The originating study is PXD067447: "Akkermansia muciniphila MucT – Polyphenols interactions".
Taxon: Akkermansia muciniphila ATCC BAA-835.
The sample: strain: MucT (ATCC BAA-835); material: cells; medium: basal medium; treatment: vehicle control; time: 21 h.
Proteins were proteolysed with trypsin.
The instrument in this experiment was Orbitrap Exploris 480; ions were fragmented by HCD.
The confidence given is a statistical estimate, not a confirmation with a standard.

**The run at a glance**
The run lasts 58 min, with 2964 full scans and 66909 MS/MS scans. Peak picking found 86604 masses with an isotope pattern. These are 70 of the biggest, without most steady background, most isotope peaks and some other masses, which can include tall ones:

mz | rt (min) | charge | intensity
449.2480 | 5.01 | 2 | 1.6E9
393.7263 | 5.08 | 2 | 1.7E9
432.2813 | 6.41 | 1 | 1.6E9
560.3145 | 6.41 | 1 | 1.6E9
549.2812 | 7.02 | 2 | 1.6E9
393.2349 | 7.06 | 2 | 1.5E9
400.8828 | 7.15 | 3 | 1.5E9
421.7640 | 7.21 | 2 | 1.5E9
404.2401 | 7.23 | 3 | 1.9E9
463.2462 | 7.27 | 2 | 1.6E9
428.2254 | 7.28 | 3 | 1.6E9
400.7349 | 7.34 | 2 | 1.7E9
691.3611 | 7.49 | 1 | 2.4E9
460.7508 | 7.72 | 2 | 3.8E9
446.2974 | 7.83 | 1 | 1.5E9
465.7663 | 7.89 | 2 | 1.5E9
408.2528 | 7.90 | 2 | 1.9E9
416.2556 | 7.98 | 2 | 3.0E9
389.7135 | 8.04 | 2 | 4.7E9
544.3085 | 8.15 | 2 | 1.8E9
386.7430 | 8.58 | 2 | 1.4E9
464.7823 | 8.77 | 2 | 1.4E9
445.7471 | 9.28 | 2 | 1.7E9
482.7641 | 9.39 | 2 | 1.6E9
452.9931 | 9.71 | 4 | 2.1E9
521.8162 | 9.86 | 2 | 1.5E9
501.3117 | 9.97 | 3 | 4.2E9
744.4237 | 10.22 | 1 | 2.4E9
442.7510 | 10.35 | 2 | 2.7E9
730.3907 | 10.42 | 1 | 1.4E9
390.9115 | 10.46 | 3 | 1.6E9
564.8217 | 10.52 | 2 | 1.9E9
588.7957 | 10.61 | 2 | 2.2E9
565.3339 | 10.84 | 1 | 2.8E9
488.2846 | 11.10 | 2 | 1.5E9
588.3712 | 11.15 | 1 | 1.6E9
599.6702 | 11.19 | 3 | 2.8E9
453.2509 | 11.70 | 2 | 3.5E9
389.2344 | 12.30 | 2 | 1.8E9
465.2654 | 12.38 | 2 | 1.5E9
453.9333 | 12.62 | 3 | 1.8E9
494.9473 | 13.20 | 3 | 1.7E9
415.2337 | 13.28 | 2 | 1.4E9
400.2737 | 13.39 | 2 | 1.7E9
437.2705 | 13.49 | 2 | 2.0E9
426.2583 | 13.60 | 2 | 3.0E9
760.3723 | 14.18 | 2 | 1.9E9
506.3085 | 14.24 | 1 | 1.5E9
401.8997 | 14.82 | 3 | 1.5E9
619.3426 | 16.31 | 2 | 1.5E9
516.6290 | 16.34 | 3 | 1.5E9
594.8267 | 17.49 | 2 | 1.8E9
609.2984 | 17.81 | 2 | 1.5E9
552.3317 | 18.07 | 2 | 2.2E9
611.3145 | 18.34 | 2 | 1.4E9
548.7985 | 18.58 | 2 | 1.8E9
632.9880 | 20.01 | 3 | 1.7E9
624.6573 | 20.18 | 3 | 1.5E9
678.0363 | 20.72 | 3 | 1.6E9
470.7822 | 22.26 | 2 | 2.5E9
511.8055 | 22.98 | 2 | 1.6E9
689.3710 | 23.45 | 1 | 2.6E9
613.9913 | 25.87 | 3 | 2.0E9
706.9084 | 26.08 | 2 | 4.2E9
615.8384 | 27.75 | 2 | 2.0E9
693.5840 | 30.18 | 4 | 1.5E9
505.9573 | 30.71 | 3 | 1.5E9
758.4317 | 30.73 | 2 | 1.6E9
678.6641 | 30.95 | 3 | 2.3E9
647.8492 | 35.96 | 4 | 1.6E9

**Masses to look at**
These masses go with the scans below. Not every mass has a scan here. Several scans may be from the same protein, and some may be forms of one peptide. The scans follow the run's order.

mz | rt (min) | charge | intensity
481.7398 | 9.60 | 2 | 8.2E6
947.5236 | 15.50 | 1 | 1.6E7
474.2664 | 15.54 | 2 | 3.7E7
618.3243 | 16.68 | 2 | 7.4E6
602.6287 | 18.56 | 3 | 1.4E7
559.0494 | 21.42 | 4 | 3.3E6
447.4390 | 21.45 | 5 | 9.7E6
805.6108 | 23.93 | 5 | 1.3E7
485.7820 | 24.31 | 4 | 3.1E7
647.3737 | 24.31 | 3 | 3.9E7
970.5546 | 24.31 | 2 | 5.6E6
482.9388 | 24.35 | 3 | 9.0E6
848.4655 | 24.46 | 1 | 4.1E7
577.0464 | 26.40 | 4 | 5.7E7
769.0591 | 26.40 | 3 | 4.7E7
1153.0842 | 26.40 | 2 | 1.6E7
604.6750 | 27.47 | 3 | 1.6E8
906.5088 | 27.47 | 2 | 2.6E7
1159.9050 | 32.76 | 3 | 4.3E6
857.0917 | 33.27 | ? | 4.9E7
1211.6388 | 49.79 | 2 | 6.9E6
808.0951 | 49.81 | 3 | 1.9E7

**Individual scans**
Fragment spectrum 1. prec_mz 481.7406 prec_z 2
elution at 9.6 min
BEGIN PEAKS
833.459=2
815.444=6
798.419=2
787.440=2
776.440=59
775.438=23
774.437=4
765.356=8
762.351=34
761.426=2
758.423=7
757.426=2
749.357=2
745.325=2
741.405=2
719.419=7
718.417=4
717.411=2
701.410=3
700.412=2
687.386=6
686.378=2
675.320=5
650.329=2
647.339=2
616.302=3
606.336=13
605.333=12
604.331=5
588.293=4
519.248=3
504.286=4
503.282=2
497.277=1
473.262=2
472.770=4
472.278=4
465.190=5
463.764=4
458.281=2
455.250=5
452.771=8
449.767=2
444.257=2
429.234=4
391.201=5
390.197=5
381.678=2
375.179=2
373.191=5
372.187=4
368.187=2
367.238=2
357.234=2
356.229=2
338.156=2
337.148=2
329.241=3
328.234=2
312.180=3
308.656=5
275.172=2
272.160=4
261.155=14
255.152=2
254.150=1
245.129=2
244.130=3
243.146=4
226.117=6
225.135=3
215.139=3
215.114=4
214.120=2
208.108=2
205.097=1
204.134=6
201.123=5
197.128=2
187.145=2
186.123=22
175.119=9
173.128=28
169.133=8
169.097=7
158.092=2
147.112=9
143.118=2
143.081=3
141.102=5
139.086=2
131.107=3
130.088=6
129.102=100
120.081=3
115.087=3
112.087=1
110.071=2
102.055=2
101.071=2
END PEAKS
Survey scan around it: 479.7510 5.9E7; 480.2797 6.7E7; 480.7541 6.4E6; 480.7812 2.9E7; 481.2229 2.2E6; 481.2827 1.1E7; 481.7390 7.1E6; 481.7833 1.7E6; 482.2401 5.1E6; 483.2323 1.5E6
Peptide candidates: {"TVSSFEHR": 0.98}
Peak labels:
y6	762.35
a2	173.13
y1	175.12
b2	201.12
y5	675.32
y4	588.29
imm. F	120.08
y2	312.18
imm. H	110.07
imm. E	102.06
y6++	381.68
y1-NH3	158.09
y6-NH3	745.33
imm. R-NH3	112.09
Looks chimeric with: GKGLTIENK, charge 2, m/z 480.28; its peaks: y1 147.11, b2 186.12, b3 243.15, y2 261.16, b4 356.23, y3 390.20, y4 503.28, y5 604.33, y6 717.41, y7 774.44

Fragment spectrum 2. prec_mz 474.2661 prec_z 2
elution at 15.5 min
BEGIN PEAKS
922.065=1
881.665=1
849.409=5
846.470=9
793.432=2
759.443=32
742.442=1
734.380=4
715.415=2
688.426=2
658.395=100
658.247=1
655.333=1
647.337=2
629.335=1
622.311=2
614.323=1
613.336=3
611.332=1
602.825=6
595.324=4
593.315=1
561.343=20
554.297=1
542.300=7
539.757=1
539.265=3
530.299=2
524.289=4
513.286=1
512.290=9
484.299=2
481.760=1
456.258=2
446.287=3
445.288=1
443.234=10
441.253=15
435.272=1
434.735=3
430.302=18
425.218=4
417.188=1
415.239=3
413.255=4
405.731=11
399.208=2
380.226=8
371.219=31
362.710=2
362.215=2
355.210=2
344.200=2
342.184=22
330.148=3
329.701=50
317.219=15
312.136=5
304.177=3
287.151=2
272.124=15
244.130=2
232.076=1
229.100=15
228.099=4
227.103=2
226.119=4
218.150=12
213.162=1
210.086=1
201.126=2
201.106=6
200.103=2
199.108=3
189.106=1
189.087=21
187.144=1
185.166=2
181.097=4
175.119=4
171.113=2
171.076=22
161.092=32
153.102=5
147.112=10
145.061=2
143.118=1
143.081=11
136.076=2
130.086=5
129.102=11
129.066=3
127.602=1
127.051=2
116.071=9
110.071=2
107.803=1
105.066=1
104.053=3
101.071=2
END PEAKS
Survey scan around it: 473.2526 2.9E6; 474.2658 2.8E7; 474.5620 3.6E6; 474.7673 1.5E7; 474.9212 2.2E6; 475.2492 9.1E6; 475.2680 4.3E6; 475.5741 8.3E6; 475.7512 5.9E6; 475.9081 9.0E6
Peptide candidates: {"TSTPMIVAK": 0.99}
Peak labels:
y6	658.40
y6++	329.70
a2	161.09
y7	759.44
y7-H2O++	371.22
internal PMI	342.18
b2-H2O	171.08
b2	189.09
y5	561.34
y4	430.30
internal PM	229.10
y3	317.22
internal PMIV	441.25
b3-H2O	272.12
y2	218.15
y1-H2O	129.10
y1	147.11
internal TPMI	443.23
y8	846.47
internal PMIVA	512.29
y7++	380.23
internal PM-CO	201.11
internal TPM-H2O	312.14
y1-NH3	130.09
internal TP-H2O	181.10
internal TPM	330.15
imm. M	104.05
internal TP	199.11
internal MIVA	415.24
internal VA	171.11
y2-NH3	201.13
internal MIV	344.20
internal VA-CO	143.12
Looks chimeric with: AGCLDIDSSDKAAR, charge 3, m/z 474.56; its peaks: b2 129.07, y1 175.12, b3 232.08, y4 445.29, y7 734.38, y8 849.41

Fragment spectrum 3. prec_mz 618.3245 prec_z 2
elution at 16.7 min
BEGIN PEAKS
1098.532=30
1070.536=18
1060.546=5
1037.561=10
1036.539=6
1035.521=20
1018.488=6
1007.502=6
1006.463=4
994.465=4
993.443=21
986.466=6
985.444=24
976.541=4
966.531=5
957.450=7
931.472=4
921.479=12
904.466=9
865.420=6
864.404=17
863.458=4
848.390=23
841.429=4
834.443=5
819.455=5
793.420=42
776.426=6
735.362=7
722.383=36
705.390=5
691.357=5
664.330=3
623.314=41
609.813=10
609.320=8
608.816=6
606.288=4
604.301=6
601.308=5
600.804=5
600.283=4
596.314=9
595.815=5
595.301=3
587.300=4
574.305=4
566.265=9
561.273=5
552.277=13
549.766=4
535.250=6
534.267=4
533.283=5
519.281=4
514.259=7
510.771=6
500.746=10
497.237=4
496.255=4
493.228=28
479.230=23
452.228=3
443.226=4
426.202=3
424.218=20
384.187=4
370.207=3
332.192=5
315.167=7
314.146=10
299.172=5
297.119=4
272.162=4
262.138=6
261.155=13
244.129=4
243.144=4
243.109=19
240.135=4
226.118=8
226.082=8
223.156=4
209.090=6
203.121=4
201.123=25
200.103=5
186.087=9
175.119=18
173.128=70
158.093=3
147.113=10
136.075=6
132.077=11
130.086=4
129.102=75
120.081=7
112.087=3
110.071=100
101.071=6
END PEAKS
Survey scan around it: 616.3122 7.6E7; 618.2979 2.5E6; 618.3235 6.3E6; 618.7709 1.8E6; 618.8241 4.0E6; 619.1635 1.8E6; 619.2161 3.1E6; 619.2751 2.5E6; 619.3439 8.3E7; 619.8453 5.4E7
Peptide candidates: {"SLNQAVAQYNK": 0.99}
Peak labels:
y1-H2O	129.10
a2	173.13
y7	793.42
y5	623.31
y6	722.38
b2	201.12
y3	424.22
y9	1035.52
y2	261.16
y4	552.28
y8	921.48
y1	147.11
internal NQA	314.15
precursor-NH3++	609.81
precursor-H2O++	609.32
b3	315.17
b5	514.26
imm. Q	101.07
y9-NH3	1018.49
y4-NH3	535.25
imm. Y	136.08
internal QAV	299.17
b5-NH3	497.24
b4	443.23
y2-NH3	244.13
y1-NH3	130.09
b5-H2O	496.26
y4-H2O	534.27
y5-NH3	606.29
internal QAVA	370.21
b4-NH3	426.20
Looks chimeric with: NKEEAMNMLR, charge 2, m/z 618.30; its peaks: y1 175.12, b2 243.14, y4 533.28, y5 664.33, y6 735.36, y7 864.40, y8 993.44

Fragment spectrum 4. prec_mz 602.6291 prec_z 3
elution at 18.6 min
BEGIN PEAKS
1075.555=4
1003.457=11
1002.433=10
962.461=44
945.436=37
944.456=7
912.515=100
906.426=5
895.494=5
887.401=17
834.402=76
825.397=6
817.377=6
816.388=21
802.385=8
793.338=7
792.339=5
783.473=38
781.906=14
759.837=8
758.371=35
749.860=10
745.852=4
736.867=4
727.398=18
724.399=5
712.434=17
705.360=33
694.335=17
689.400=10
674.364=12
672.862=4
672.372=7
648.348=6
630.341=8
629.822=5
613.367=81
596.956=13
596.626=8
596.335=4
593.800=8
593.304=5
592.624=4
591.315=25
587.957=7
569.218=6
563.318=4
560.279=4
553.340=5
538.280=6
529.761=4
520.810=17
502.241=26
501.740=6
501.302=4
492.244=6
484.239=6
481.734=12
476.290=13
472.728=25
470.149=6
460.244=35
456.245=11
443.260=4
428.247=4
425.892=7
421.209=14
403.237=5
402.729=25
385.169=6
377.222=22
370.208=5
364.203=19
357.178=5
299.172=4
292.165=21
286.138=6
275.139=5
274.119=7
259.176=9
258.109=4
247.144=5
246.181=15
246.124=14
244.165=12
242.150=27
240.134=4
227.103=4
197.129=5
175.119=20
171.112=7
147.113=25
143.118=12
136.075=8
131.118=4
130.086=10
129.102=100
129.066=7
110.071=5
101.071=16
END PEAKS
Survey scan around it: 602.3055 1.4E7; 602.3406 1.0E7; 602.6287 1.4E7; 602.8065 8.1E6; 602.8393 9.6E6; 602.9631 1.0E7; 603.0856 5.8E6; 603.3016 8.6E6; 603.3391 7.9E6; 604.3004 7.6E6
Peptide candidates: {"SWQERAEDRTQMLR": 0.99}
Peak labels:
b6	758.37
y7++	460.24
y6++	402.73
b13++	816.39
y1	175.12
b11++	694.34
b7	887.40
imm. Q	101.07
a2	246.12
precursor-NH3+++	596.96
b8	1002.43
y5-H2O	630.34
b12++	759.84
precursor-H2O+++	596.63
b2	274.12
y5	648.35
y10-NH3++	629.82
y9++	560.28
Looks chimeric with: YKEAVPVLER, charge 2, m/z 602.34; its peaks: b2 292.17, b3 421.21, b4 492.24, b5 591.32, y5 613.37, y6 712.43, y7 783.47, y8 912.52

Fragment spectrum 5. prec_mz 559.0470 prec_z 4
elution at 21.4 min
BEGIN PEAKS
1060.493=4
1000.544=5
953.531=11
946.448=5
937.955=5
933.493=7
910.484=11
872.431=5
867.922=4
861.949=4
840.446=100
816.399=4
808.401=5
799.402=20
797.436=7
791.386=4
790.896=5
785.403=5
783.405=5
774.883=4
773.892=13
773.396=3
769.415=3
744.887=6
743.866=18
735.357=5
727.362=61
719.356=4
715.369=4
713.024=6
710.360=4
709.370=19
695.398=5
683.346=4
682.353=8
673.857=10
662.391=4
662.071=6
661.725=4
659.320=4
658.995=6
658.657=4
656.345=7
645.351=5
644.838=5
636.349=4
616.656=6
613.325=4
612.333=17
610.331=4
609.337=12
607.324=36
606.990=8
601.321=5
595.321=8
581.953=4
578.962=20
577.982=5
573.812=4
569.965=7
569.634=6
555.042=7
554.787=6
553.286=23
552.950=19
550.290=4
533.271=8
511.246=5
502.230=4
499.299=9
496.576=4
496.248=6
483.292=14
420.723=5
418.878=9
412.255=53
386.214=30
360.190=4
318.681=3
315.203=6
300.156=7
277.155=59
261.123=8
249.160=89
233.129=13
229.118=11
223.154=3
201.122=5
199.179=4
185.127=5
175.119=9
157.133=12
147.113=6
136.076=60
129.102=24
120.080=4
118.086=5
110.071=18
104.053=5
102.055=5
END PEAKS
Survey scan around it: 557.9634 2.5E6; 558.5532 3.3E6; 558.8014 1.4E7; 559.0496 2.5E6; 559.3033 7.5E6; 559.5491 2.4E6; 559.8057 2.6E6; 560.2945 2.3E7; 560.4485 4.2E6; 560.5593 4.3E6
Peptide candidates: {"SREEERVRPDMVIHLPGGR": 0.90}
Peak labels:
y4	386.21
b14+++	578.96
b13++	799.40
imm. H	110.07
y1	175.12
y5	499.30
b10+++	418.88
b13+++	533.27
precursor-NH3++++ M+1	555.04
precursor-NH3++++	554.79
b15+++	616.66
y15+++	577.98
imm. E	102.06
b13-NH3++	790.90
imm. M	104.05
y6	636.35
b4	502.23
b14++	867.92
y6++	318.68
Looks chimeric with: YLIDEAPPAK, charge 2, m/z 558.80; its peaks: y1 147.11, b2 277.16, y3 315.20, y4 412.26, y5 483.29, y6 612.33, y7 727.36, y8 840.45, y9 953.53

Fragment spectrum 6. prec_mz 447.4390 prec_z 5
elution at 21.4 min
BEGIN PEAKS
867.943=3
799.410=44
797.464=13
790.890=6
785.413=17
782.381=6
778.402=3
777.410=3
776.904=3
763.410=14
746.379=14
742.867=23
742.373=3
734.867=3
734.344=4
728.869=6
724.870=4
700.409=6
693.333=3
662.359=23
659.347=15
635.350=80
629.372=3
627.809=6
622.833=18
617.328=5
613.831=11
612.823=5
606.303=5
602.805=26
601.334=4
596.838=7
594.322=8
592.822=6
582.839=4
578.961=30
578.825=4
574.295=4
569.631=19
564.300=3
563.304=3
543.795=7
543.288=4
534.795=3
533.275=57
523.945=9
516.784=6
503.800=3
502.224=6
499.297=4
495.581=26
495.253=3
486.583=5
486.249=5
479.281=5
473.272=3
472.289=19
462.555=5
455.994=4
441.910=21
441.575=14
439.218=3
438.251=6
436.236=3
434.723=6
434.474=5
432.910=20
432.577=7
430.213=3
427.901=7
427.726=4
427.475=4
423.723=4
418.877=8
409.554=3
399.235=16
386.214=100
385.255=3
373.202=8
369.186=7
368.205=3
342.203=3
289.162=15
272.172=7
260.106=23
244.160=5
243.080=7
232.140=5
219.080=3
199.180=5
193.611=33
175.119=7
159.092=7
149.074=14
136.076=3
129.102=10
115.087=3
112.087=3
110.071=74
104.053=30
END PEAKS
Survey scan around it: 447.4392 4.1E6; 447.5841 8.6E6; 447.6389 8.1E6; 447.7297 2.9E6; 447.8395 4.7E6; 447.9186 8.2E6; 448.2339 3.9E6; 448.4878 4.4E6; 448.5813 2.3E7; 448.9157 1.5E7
The same neutral mass as scan 5, in a different charge state and at about the same time. Recurring here: that scan's b4, b10+++, b13++, b13+++, b14+++, y1, y4 and y5.
Peptide candidates: {"SREEERVRPDMVIHLPGGR": 0.99}
Peak labels:
y4	386.21
imm. H	110.07
b13+++	533.28
b13++	799.41
y4++	193.61
imm. M	104.05
b14+++	578.96
b12+++	495.58
b12++	742.87
y3	289.16
b10+++	418.88
y4-NH3	369.19
y1	175.12
b13-NH3++	790.89
b4	502.22
b10++	627.81
b11+++	462.56
y2	232.14
y5	499.30
imm. R-NH3	112.09
b11++	693.33
b14++	867.94
y4-H2O	368.21
Looks chimeric with: MQYSLPR, charge 2, m/z 447.73; its peaks: b2 260.11, y2 272.17, y3 385.26, y4 472.29, y5 635.35, y6 763.41

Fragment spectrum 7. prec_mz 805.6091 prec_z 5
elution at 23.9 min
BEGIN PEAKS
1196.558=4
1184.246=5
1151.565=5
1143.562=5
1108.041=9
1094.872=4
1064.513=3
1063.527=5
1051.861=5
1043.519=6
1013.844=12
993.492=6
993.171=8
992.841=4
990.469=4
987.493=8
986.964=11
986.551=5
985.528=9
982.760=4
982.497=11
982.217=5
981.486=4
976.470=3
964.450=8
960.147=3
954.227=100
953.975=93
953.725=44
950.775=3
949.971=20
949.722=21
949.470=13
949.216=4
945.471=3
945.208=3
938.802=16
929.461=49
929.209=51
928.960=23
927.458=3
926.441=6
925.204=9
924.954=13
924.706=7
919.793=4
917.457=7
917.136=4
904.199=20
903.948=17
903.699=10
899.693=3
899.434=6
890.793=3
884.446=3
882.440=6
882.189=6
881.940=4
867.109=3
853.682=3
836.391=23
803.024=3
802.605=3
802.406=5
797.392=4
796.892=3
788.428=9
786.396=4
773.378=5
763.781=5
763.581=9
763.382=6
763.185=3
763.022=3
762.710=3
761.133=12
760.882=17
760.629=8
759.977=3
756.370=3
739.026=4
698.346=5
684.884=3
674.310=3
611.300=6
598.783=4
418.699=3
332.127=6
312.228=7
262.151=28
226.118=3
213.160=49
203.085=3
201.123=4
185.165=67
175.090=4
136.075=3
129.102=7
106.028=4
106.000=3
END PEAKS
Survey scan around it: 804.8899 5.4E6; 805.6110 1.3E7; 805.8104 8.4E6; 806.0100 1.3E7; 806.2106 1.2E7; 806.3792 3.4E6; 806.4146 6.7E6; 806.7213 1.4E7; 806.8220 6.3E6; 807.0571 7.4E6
Peptide candidates: not identified

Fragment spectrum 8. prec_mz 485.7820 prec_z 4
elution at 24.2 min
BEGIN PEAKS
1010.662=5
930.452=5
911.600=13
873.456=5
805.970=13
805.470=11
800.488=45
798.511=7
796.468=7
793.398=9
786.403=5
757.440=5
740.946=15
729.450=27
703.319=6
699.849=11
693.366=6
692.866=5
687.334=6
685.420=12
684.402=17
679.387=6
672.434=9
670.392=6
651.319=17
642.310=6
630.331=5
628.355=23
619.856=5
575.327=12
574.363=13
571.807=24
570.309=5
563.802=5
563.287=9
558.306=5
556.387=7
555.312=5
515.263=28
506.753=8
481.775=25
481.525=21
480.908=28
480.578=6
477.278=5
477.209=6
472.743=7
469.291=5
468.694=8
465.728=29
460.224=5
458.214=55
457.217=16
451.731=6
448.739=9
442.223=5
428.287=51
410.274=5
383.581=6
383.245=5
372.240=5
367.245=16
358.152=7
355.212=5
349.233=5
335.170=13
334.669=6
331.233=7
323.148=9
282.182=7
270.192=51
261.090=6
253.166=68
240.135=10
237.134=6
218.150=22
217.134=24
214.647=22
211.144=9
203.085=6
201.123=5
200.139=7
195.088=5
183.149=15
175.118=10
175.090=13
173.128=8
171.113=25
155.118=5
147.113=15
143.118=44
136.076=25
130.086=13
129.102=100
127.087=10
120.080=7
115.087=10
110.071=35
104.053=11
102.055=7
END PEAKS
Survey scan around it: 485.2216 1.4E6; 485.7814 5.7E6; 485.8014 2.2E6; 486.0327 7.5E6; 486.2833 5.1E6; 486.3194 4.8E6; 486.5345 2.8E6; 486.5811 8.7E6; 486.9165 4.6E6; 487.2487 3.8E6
Peptide candidates: {"KAMELGYHVLLEKPIAK": 0.99}
Peak labels:
y1-H2O	129.10
y4	428.29
imm. H	110.07
b8++	465.73
b9++	515.26
imm. Y	136.08
precursor-NH3++++ M+1	481.78
b10++	571.81
b11++	628.36
y2	218.15
y4++	214.65
precursor-NH3++++	481.53
y12++	684.40
b8-NH3++	457.22
y1	147.11
y13++	740.95
y1-NH3	130.09
y8	911.60
y14++ M+1	805.97
y10++	574.36
y6	685.42
imm. M	104.05
y14++	805.47
b10-NH3++	563.29
b7	793.40
b9-NH3++	506.75
y5	556.39
y14-H2O++	796.47
y3	331.23
y7	798.51
imm. E	102.06
b2	200.14
internal PIA	282.18
internal GYH	358.15
b12++ M+1	693.37
y10+++ M+1	383.58
b8	930.45
y10+++	383.25
b6	630.33
b12++	692.87
y4-H2O	410.27
b4	460.22
y2-NH3	201.12
y9	1010.66

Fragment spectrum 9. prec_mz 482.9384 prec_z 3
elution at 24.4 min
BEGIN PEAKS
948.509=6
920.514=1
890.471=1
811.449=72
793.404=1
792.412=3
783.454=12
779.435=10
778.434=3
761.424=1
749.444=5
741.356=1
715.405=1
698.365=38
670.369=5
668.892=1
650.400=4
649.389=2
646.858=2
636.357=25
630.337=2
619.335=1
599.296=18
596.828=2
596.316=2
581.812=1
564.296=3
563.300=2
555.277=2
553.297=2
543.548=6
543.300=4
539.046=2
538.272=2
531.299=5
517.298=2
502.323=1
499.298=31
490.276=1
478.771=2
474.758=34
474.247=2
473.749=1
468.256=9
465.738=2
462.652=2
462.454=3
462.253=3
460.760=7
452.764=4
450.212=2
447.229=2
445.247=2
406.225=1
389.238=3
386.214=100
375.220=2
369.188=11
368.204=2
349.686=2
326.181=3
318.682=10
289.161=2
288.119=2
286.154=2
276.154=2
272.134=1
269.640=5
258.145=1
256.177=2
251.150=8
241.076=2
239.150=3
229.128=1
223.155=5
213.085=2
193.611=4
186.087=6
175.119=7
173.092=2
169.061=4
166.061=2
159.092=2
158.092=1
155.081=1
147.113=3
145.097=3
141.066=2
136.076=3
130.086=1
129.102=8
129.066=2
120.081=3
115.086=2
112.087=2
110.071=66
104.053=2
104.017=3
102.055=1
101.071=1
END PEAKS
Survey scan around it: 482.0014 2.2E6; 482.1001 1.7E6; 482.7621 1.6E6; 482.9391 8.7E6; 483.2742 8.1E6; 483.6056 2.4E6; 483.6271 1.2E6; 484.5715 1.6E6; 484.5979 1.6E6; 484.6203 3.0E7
Compared with scan 6, this peptide measures about 786.37 Da lighter. The peaks in common include scan 6's y1, y3, y4, y4++ and y5. Moved by the same mass, divided by the ion's charge: that scan's b12++ to 349.69 (b6++ here), b13++ to 406.23 (b7++ here), b14++ to 474.76 (b8++ here).
Peptide candidates: {"VRPDMVIHLPGGR": 0.99}
Peak labels:
y4	386.21
b7	811.45
imm. H	110.07
b6	698.37
b8++	474.76
y5	499.30
y6	636.36
b5	599.30
a7	783.45
y4-NH3	369.19
y6++	318.68
b4	468.26
internal IH	251.15
y1	175.12
b8	948.51
internal IH-CO	223.16
a6	670.37
b9++	531.30
y7	749.44
y4++	193.61
b2-NH3++	120.08
b2-NH3	239.15
y7++	375.22
y3	289.16
y4-H2O	368.20
y11++	596.32
b2	256.18
imm. M	104.05
imm. R-NH3	112.09
internal PD	213.09
b6++	349.69
y1-NH3	158.09
y6-NH3	619.34
b7++	406.23
y9++	490.28
a8	920.51
y3-NH3	272.13
internal PG	155.08

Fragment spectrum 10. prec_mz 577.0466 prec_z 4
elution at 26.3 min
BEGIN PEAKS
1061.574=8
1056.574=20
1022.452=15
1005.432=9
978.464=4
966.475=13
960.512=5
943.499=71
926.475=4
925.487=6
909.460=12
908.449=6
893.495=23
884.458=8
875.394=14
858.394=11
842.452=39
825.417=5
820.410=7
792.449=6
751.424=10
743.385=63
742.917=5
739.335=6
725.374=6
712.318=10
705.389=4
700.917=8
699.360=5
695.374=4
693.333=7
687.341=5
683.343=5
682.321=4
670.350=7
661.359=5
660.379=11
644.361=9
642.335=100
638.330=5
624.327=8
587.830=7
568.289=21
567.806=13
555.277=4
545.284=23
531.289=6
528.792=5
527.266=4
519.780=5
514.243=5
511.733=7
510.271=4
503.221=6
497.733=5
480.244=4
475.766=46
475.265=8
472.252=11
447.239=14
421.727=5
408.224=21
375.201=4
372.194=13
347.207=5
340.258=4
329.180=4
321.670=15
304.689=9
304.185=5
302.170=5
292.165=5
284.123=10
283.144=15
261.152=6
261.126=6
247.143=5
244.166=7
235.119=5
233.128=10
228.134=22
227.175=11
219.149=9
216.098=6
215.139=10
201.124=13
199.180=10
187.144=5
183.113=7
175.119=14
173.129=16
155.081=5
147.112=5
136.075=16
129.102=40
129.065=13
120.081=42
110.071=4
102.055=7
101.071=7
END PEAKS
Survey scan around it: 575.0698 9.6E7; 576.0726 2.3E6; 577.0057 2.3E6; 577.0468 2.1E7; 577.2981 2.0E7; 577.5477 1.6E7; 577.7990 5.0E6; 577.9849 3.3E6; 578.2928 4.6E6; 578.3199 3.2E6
Peptide candidates: {"AGVFYKENGPGEITVTPHFGGK": 0.99}
Peak labels:
y6	642.34
y9	943.50
y7	743.39
imm. F	120.08
y1-H2O	129.10
y8	842.45
y5	545.28
b3	228.13
y4	408.22
y10	1056.57
internal TV-CO	173.13
imm. Y	136.08
y6++	321.67
y13+++	447.24
b2	129.07
internal TV	201.12
b9	966.48
y7++	372.19
b8	909.46
y9++	472.25
internal PGE	284.12
internal IT	215.14
internal VF-CO	219.15
y17++	884.46
y13++	670.35
internal TV-H2O	183.11
a2	101.07
y16++	820.41
imm. E	102.06
y7-H2O	725.37
y3	261.15
y9-H2O	925.49
y10++	528.79
y8-NH3	825.42
internal TVT	302.17
a4	347.21
internal IT-CO	187.14
internal YK	292.17
internal PH	235.12
y1	147.11
internal VF	247.14
y13-H2O++	661.36
y8++	421.73
internal GP	155.08
imm. H	110.07
b4	375.20
y9-NH3	926.48

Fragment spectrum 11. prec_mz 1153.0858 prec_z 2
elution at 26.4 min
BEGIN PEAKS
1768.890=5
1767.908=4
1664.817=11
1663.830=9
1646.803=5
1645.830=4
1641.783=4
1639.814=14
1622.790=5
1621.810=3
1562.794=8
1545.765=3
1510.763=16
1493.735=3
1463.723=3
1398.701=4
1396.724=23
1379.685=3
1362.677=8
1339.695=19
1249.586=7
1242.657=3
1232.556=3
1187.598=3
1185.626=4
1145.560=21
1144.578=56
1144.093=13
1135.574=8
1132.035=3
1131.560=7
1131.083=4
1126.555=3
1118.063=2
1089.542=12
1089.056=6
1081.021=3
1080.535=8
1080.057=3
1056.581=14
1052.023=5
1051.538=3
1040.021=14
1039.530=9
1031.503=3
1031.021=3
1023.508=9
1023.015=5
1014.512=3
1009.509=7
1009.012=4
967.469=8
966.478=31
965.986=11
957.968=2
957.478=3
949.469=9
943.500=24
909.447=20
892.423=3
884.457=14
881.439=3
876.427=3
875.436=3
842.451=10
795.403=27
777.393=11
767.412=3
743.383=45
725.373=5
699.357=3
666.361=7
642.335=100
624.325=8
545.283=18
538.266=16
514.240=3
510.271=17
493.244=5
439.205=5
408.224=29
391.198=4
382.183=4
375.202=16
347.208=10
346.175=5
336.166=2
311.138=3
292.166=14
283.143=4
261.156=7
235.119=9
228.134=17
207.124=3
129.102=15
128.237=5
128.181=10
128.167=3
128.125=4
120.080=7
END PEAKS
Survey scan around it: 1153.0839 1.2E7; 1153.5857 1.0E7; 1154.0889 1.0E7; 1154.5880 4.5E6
The same neutral mass as scan 10, in a different charge state and at about the same time. Shared peaks include scan 10's y4, y5, y6, y7, y8, y9, y10 and y17++.
Peptide candidates: {"AGVFYKENGPGEITVTPHFGGK": 0.99}
Peak labels:
y6	642.34
precursor-NH3++	1144.58
y7	743.38
b9	966.48
y4	408.22
b7	795.40
y9	943.50
y14	1396.72
b8	909.45
y13	1339.70
y5	545.28
b3	228.13
a5	510.27
y15	1510.76
b4	375.20
b5	538.27
y1-H2O	129.10
y16	1639.81
y17++	884.46
internal YK	292.17
y10	1056.58
b7-H2O	777.39
y18++	965.99
y8	842.45
a4	347.21
b19++ M+1	1023.51
b16	1663.83
y19++	1039.53
internal PH	235.12
b18++	949.47
b15	1562.79
y20-NH3++	1080.54
b13	1362.68
y3	261.16
b6	666.36
imm. F	120.08
b12	1249.59
y20++	1089.06
y7-H2O	725.37
y16-NH3	1622.79
b16-NH3	1646.80
b19++	1023.02
y17	1767.91
b16-H2O	1645.83
y11	1185.63
internal FY-CO	283.14
y4-NH3	391.20
y15-NH3	1493.74
internal PH-CO	207.12
y18-NH3++	957.48
b15-NH3	1545.77
internal FY	311.14
y16-H2O	1621.81
a7	767.41
y12	1242.66
y14-NH3	1379.69
y20-H2O++	1080.06
b14	1463.72
b12-NH3	1232.56
b8-NH3	892.42
internal TPH	336.17

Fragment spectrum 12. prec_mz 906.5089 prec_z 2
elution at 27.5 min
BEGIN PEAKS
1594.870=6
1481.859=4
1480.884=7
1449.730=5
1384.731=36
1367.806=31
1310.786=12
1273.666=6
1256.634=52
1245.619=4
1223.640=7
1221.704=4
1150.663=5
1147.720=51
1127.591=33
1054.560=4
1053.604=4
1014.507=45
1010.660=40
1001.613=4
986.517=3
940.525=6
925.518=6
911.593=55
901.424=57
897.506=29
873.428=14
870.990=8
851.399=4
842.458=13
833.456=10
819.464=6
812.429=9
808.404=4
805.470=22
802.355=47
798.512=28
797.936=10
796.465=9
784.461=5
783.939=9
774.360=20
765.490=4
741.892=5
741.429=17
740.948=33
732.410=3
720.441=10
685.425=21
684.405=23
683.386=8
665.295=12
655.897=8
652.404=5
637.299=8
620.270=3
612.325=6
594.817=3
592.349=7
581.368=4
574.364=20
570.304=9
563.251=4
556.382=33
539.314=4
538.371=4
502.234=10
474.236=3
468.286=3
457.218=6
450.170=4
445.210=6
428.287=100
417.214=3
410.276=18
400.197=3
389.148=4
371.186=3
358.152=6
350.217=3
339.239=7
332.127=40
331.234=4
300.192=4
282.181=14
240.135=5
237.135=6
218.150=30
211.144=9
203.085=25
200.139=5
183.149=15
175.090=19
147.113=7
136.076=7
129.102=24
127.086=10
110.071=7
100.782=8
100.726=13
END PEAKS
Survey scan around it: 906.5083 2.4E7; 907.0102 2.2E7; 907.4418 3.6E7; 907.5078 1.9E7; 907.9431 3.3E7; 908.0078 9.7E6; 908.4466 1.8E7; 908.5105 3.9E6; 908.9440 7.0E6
Against scan 8, the neutral mass is about 128.10 Da lighter. Shared peaks include scan 8's y6, y7, y8, y9, y10++, y12++, y13++ and y14++. Shifted by that mass: scan 8's b4 to 332.13 (b3 here), b6 to 502.23 (b5 here), b7 to 665.30 (b6 here), b8 to 802.36 (b7 here).
Peptide candidates: {"AMELGYHVLLEKPIAK": 0.99}
Peak labels:
y4	428.29
b8	901.42
y8	911.59
b11	1256.63
y10	1147.72
b7	802.36
b9	1014.51
y9	1010.66
b3	332.13
b12	1384.73
b10	1127.59
y5	556.38
y13++	740.95
y12	1367.81
y2	218.15
precursor-H2O++	897.51
y7	798.51
b2	203.09
y1-H2O	129.10
y12++	684.41
y14++	805.47
y6	685.43
a7	774.36
y10++	574.36
a2	175.09
y4-H2O	410.28
internal PI-CO	183.15
a8	873.43
internal PIA	282.18
y11	1310.79
b6	665.30
b15++	833.46
b14++	797.94
b5	502.23
internal PI	211.14
y14-H2O++	796.47
y11++	655.90
y15++	870.99
a6	637.30
imm. H	110.07
imm. Y	136.08
internal KPI	339.24
y1	147.11
y13	1480.88
internal GYHV	457.22
b4	445.21
b14	1594.87
internal HV	237.14
internal GYH	358.15
y2-H2O	200.14
y3	331.23
a5	474.24
a9	986.52
a4	417.21
internal HVL	350.22
internal YHV	400.20

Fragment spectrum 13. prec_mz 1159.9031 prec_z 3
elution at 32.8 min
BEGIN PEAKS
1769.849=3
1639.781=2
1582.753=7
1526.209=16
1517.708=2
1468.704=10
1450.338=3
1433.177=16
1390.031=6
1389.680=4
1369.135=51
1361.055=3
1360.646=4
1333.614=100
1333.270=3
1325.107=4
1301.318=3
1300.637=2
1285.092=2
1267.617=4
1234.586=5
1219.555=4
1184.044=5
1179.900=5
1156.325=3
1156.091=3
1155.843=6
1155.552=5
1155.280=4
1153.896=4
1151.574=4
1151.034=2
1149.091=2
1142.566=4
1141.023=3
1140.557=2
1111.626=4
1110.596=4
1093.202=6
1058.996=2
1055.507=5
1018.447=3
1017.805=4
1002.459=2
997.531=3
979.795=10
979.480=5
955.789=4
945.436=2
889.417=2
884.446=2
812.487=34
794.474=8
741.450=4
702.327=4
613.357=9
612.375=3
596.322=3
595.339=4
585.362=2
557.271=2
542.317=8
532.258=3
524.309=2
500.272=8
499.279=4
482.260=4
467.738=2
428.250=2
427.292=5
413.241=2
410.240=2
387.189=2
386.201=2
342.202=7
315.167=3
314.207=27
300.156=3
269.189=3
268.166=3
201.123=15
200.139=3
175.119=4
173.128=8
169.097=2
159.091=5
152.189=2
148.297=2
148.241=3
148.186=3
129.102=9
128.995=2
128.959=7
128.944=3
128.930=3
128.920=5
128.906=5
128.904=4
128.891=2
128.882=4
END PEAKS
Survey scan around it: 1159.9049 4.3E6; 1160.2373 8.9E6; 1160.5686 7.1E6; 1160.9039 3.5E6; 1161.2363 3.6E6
Peptide candidates: {"SIIIDAKAPMASYLNAGQTENPEERSQWMAR": 0.99}
Peak labels:
y23++	1333.61
y24++	1369.14
b8	812.49
b3	314.21
y27++	1526.21
y25++	1433.18
b2	201.12
y26++	1468.70
b6	613.36
b5	542.32
a2	173.13
b8-H2O	794.47
internal IID	342.20
y28++	1582.75
y29+++	1093.20
y28+++	1055.51
imm. W	159.09
y20++	1184.04
b4	427.29
b11	1111.63
y21++	1219.56
b6-H2O	595.34
y11++	702.33
precursor-H2O+++	1153.90
y1	175.12
y23-NH3++	1325.11
b7	741.45
internal AK	200.14
y8++	532.26
internal DAK	315.17
internal IDA	300.16
y22++	1285.09
internal DAKA	386.20
y7++	467.74
internal IIDA	413.24
y27-NH3++	1517.71
a6	585.36
b5-H2O	524.31
y16++	945.44
internal AP	169.10
internal IDAK	428.25
y18++	1059.00
y17++	1002.46

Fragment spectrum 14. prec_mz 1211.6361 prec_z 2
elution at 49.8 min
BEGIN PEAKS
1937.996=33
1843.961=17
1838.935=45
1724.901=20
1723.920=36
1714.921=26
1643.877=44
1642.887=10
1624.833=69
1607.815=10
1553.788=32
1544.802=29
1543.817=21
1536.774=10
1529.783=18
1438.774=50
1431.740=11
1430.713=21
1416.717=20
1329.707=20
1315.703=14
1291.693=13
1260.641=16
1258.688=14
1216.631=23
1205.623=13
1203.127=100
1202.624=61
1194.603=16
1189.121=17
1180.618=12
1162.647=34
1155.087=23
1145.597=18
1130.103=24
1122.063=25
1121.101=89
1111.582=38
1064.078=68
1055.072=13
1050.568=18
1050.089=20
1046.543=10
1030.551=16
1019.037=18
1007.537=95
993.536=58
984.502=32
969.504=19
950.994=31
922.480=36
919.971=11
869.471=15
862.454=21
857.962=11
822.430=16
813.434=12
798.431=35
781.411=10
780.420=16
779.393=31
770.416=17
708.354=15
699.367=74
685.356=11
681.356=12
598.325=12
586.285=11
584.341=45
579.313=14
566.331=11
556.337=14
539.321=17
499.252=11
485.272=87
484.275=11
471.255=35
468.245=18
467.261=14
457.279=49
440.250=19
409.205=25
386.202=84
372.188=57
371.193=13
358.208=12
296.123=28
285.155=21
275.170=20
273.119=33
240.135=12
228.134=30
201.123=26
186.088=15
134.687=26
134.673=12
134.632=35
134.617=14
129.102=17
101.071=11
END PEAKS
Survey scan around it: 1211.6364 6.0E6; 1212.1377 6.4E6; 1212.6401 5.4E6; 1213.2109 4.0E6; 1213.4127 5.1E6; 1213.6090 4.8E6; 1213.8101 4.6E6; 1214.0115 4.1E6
Peptide candidates: {"LSGQVVDVADFERKVAEGILNY": 0.99}
Peak labels:
precursor-NH3++	1203.13
b19++	1007.54
b21++	1121.10
b5	485.27
b4	386.20
b7	699.37
y14	1624.83
b20++	1064.08
precursor-H2O++	1202.62
internal SGQV	372.19
y12	1438.77
a5	457.28
b6	584.34
y16	1838.94
b15	1643.88
y20++	1111.58
y15	1723.92
b17++	922.48
b8	798.43
y10	1162.65
y17	1938.00
internal SGQ	273.12
b10	984.50
y13	1553.79
b18++	950.99
y7	779.39
internal QV	228.13
b14	1544.80
y2	296.12
b2	201.12
b16	1714.92
y3	409.21
y21++	1155.09
y15++	862.45
internal GQV	285.16
b13	1416.72
y17++	969.50
y18++	1019.04
b5-NH3	468.25
b17	1843.96
b8-H2O	780.42
b15++	822.43
y6	708.35
internal GQ	186.09
b9	869.47
y5	579.31
b5-H2O	467.26
y11	1291.69
b20-H2O++	1055.07
internal AEGI	371.19
a4	358.21
b7-H2O	681.36
b15-H2O++	813.43
b3-H2O	240.14
imm. Q	101.07
y16++	919.97
b16++	857.96
b6-H2O	566.33
b8-NH3	781.41
y13-NH3	1536.77
y14-NH3	1607.82

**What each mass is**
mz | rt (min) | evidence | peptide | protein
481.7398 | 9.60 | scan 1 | TVSSFEHR | DNA recombination protein RmuC (B2ULX8)
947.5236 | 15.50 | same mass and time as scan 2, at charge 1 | TSTPMIVAK | Oxidoreductase domain protein (B2UPU5)
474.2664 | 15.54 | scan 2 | TSTPMIVAK | Oxidoreductase domain protein (B2UPU5)
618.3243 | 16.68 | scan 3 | SLNQAVAQYNK | DNA recombination protein RmuC (B2ULX8)
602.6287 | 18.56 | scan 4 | SWQERAEDRTQMLR | DNA recombination protein RmuC (B2ULX8)
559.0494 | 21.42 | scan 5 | SREEERVRPDMVIHLPGGR | DNA recombination protein RmuC (B2ULX8)
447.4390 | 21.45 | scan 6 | SREEERVRPDMVIHLPGGR | DNA recombination protein RmuC (B2ULX8)
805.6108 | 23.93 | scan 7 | unknown | -
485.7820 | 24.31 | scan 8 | KAMELGYHVLLEKPIAK | Oxidoreductase domain protein (B2UPU5)
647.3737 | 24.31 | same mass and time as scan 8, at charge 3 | KAMELGYHVLLEKPIAK | Oxidoreductase domain protein (B2UPU5)
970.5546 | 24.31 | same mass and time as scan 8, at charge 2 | KAMELGYHVLLEKPIAK | Oxidoreductase domain protein (B2UPU5)
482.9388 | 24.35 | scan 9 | VRPDMVIHLPGGR | DNA recombination protein RmuC (B2ULX8)
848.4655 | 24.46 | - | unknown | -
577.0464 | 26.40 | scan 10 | AGVFYKENGPGEITVTPHFGGK | Oxidoreductase domain protein (B2UPU5)
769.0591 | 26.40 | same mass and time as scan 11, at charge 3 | AGVFYKENGPGEITVTPHFGGK | Oxidoreductase domain protein (B2UPU5)
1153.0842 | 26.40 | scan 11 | AGVFYKENGPGEITVTPHFGGK | Oxidoreductase domain protein (B2UPU5)
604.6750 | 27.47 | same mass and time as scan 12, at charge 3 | AMELGYHVLLEKPIAK | Oxidoreductase domain protein (B2UPU5)
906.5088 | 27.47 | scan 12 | AMELGYHVLLEKPIAK | Oxidoreductase domain protein (B2UPU5)
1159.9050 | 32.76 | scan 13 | SIIIDAKAPMASYLNAGQTENPEERSQWMAR | DNA recombination protein RmuC (B2ULX8)
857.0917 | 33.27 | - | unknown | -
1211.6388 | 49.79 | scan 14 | LSGQVVDVADFERKVAEGILNY | Oxidoreductase domain protein (B2UPU5)
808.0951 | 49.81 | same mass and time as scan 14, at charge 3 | LSGQVVDVADFERKVAEGILNY | Oxidoreductase domain protein (B2UPU5)

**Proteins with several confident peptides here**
- Scans 1, 3, 4, 5, 6, 9 and 13: 6 peptides of DNA recombination protein RmuC (Amuc_0178, B2ULX8). These scans cover residues 41-54, 198-247 and 359-377 of its 417 residues.
- Scans 2, 8, 10, 11, 12 and 14: 5 peptides of Oxidoreductase domain protein (Amuc_2166, B2UPU5). These scans cover residues 94-110, 184-192, 336-357 and 419-440 of its 440 residues.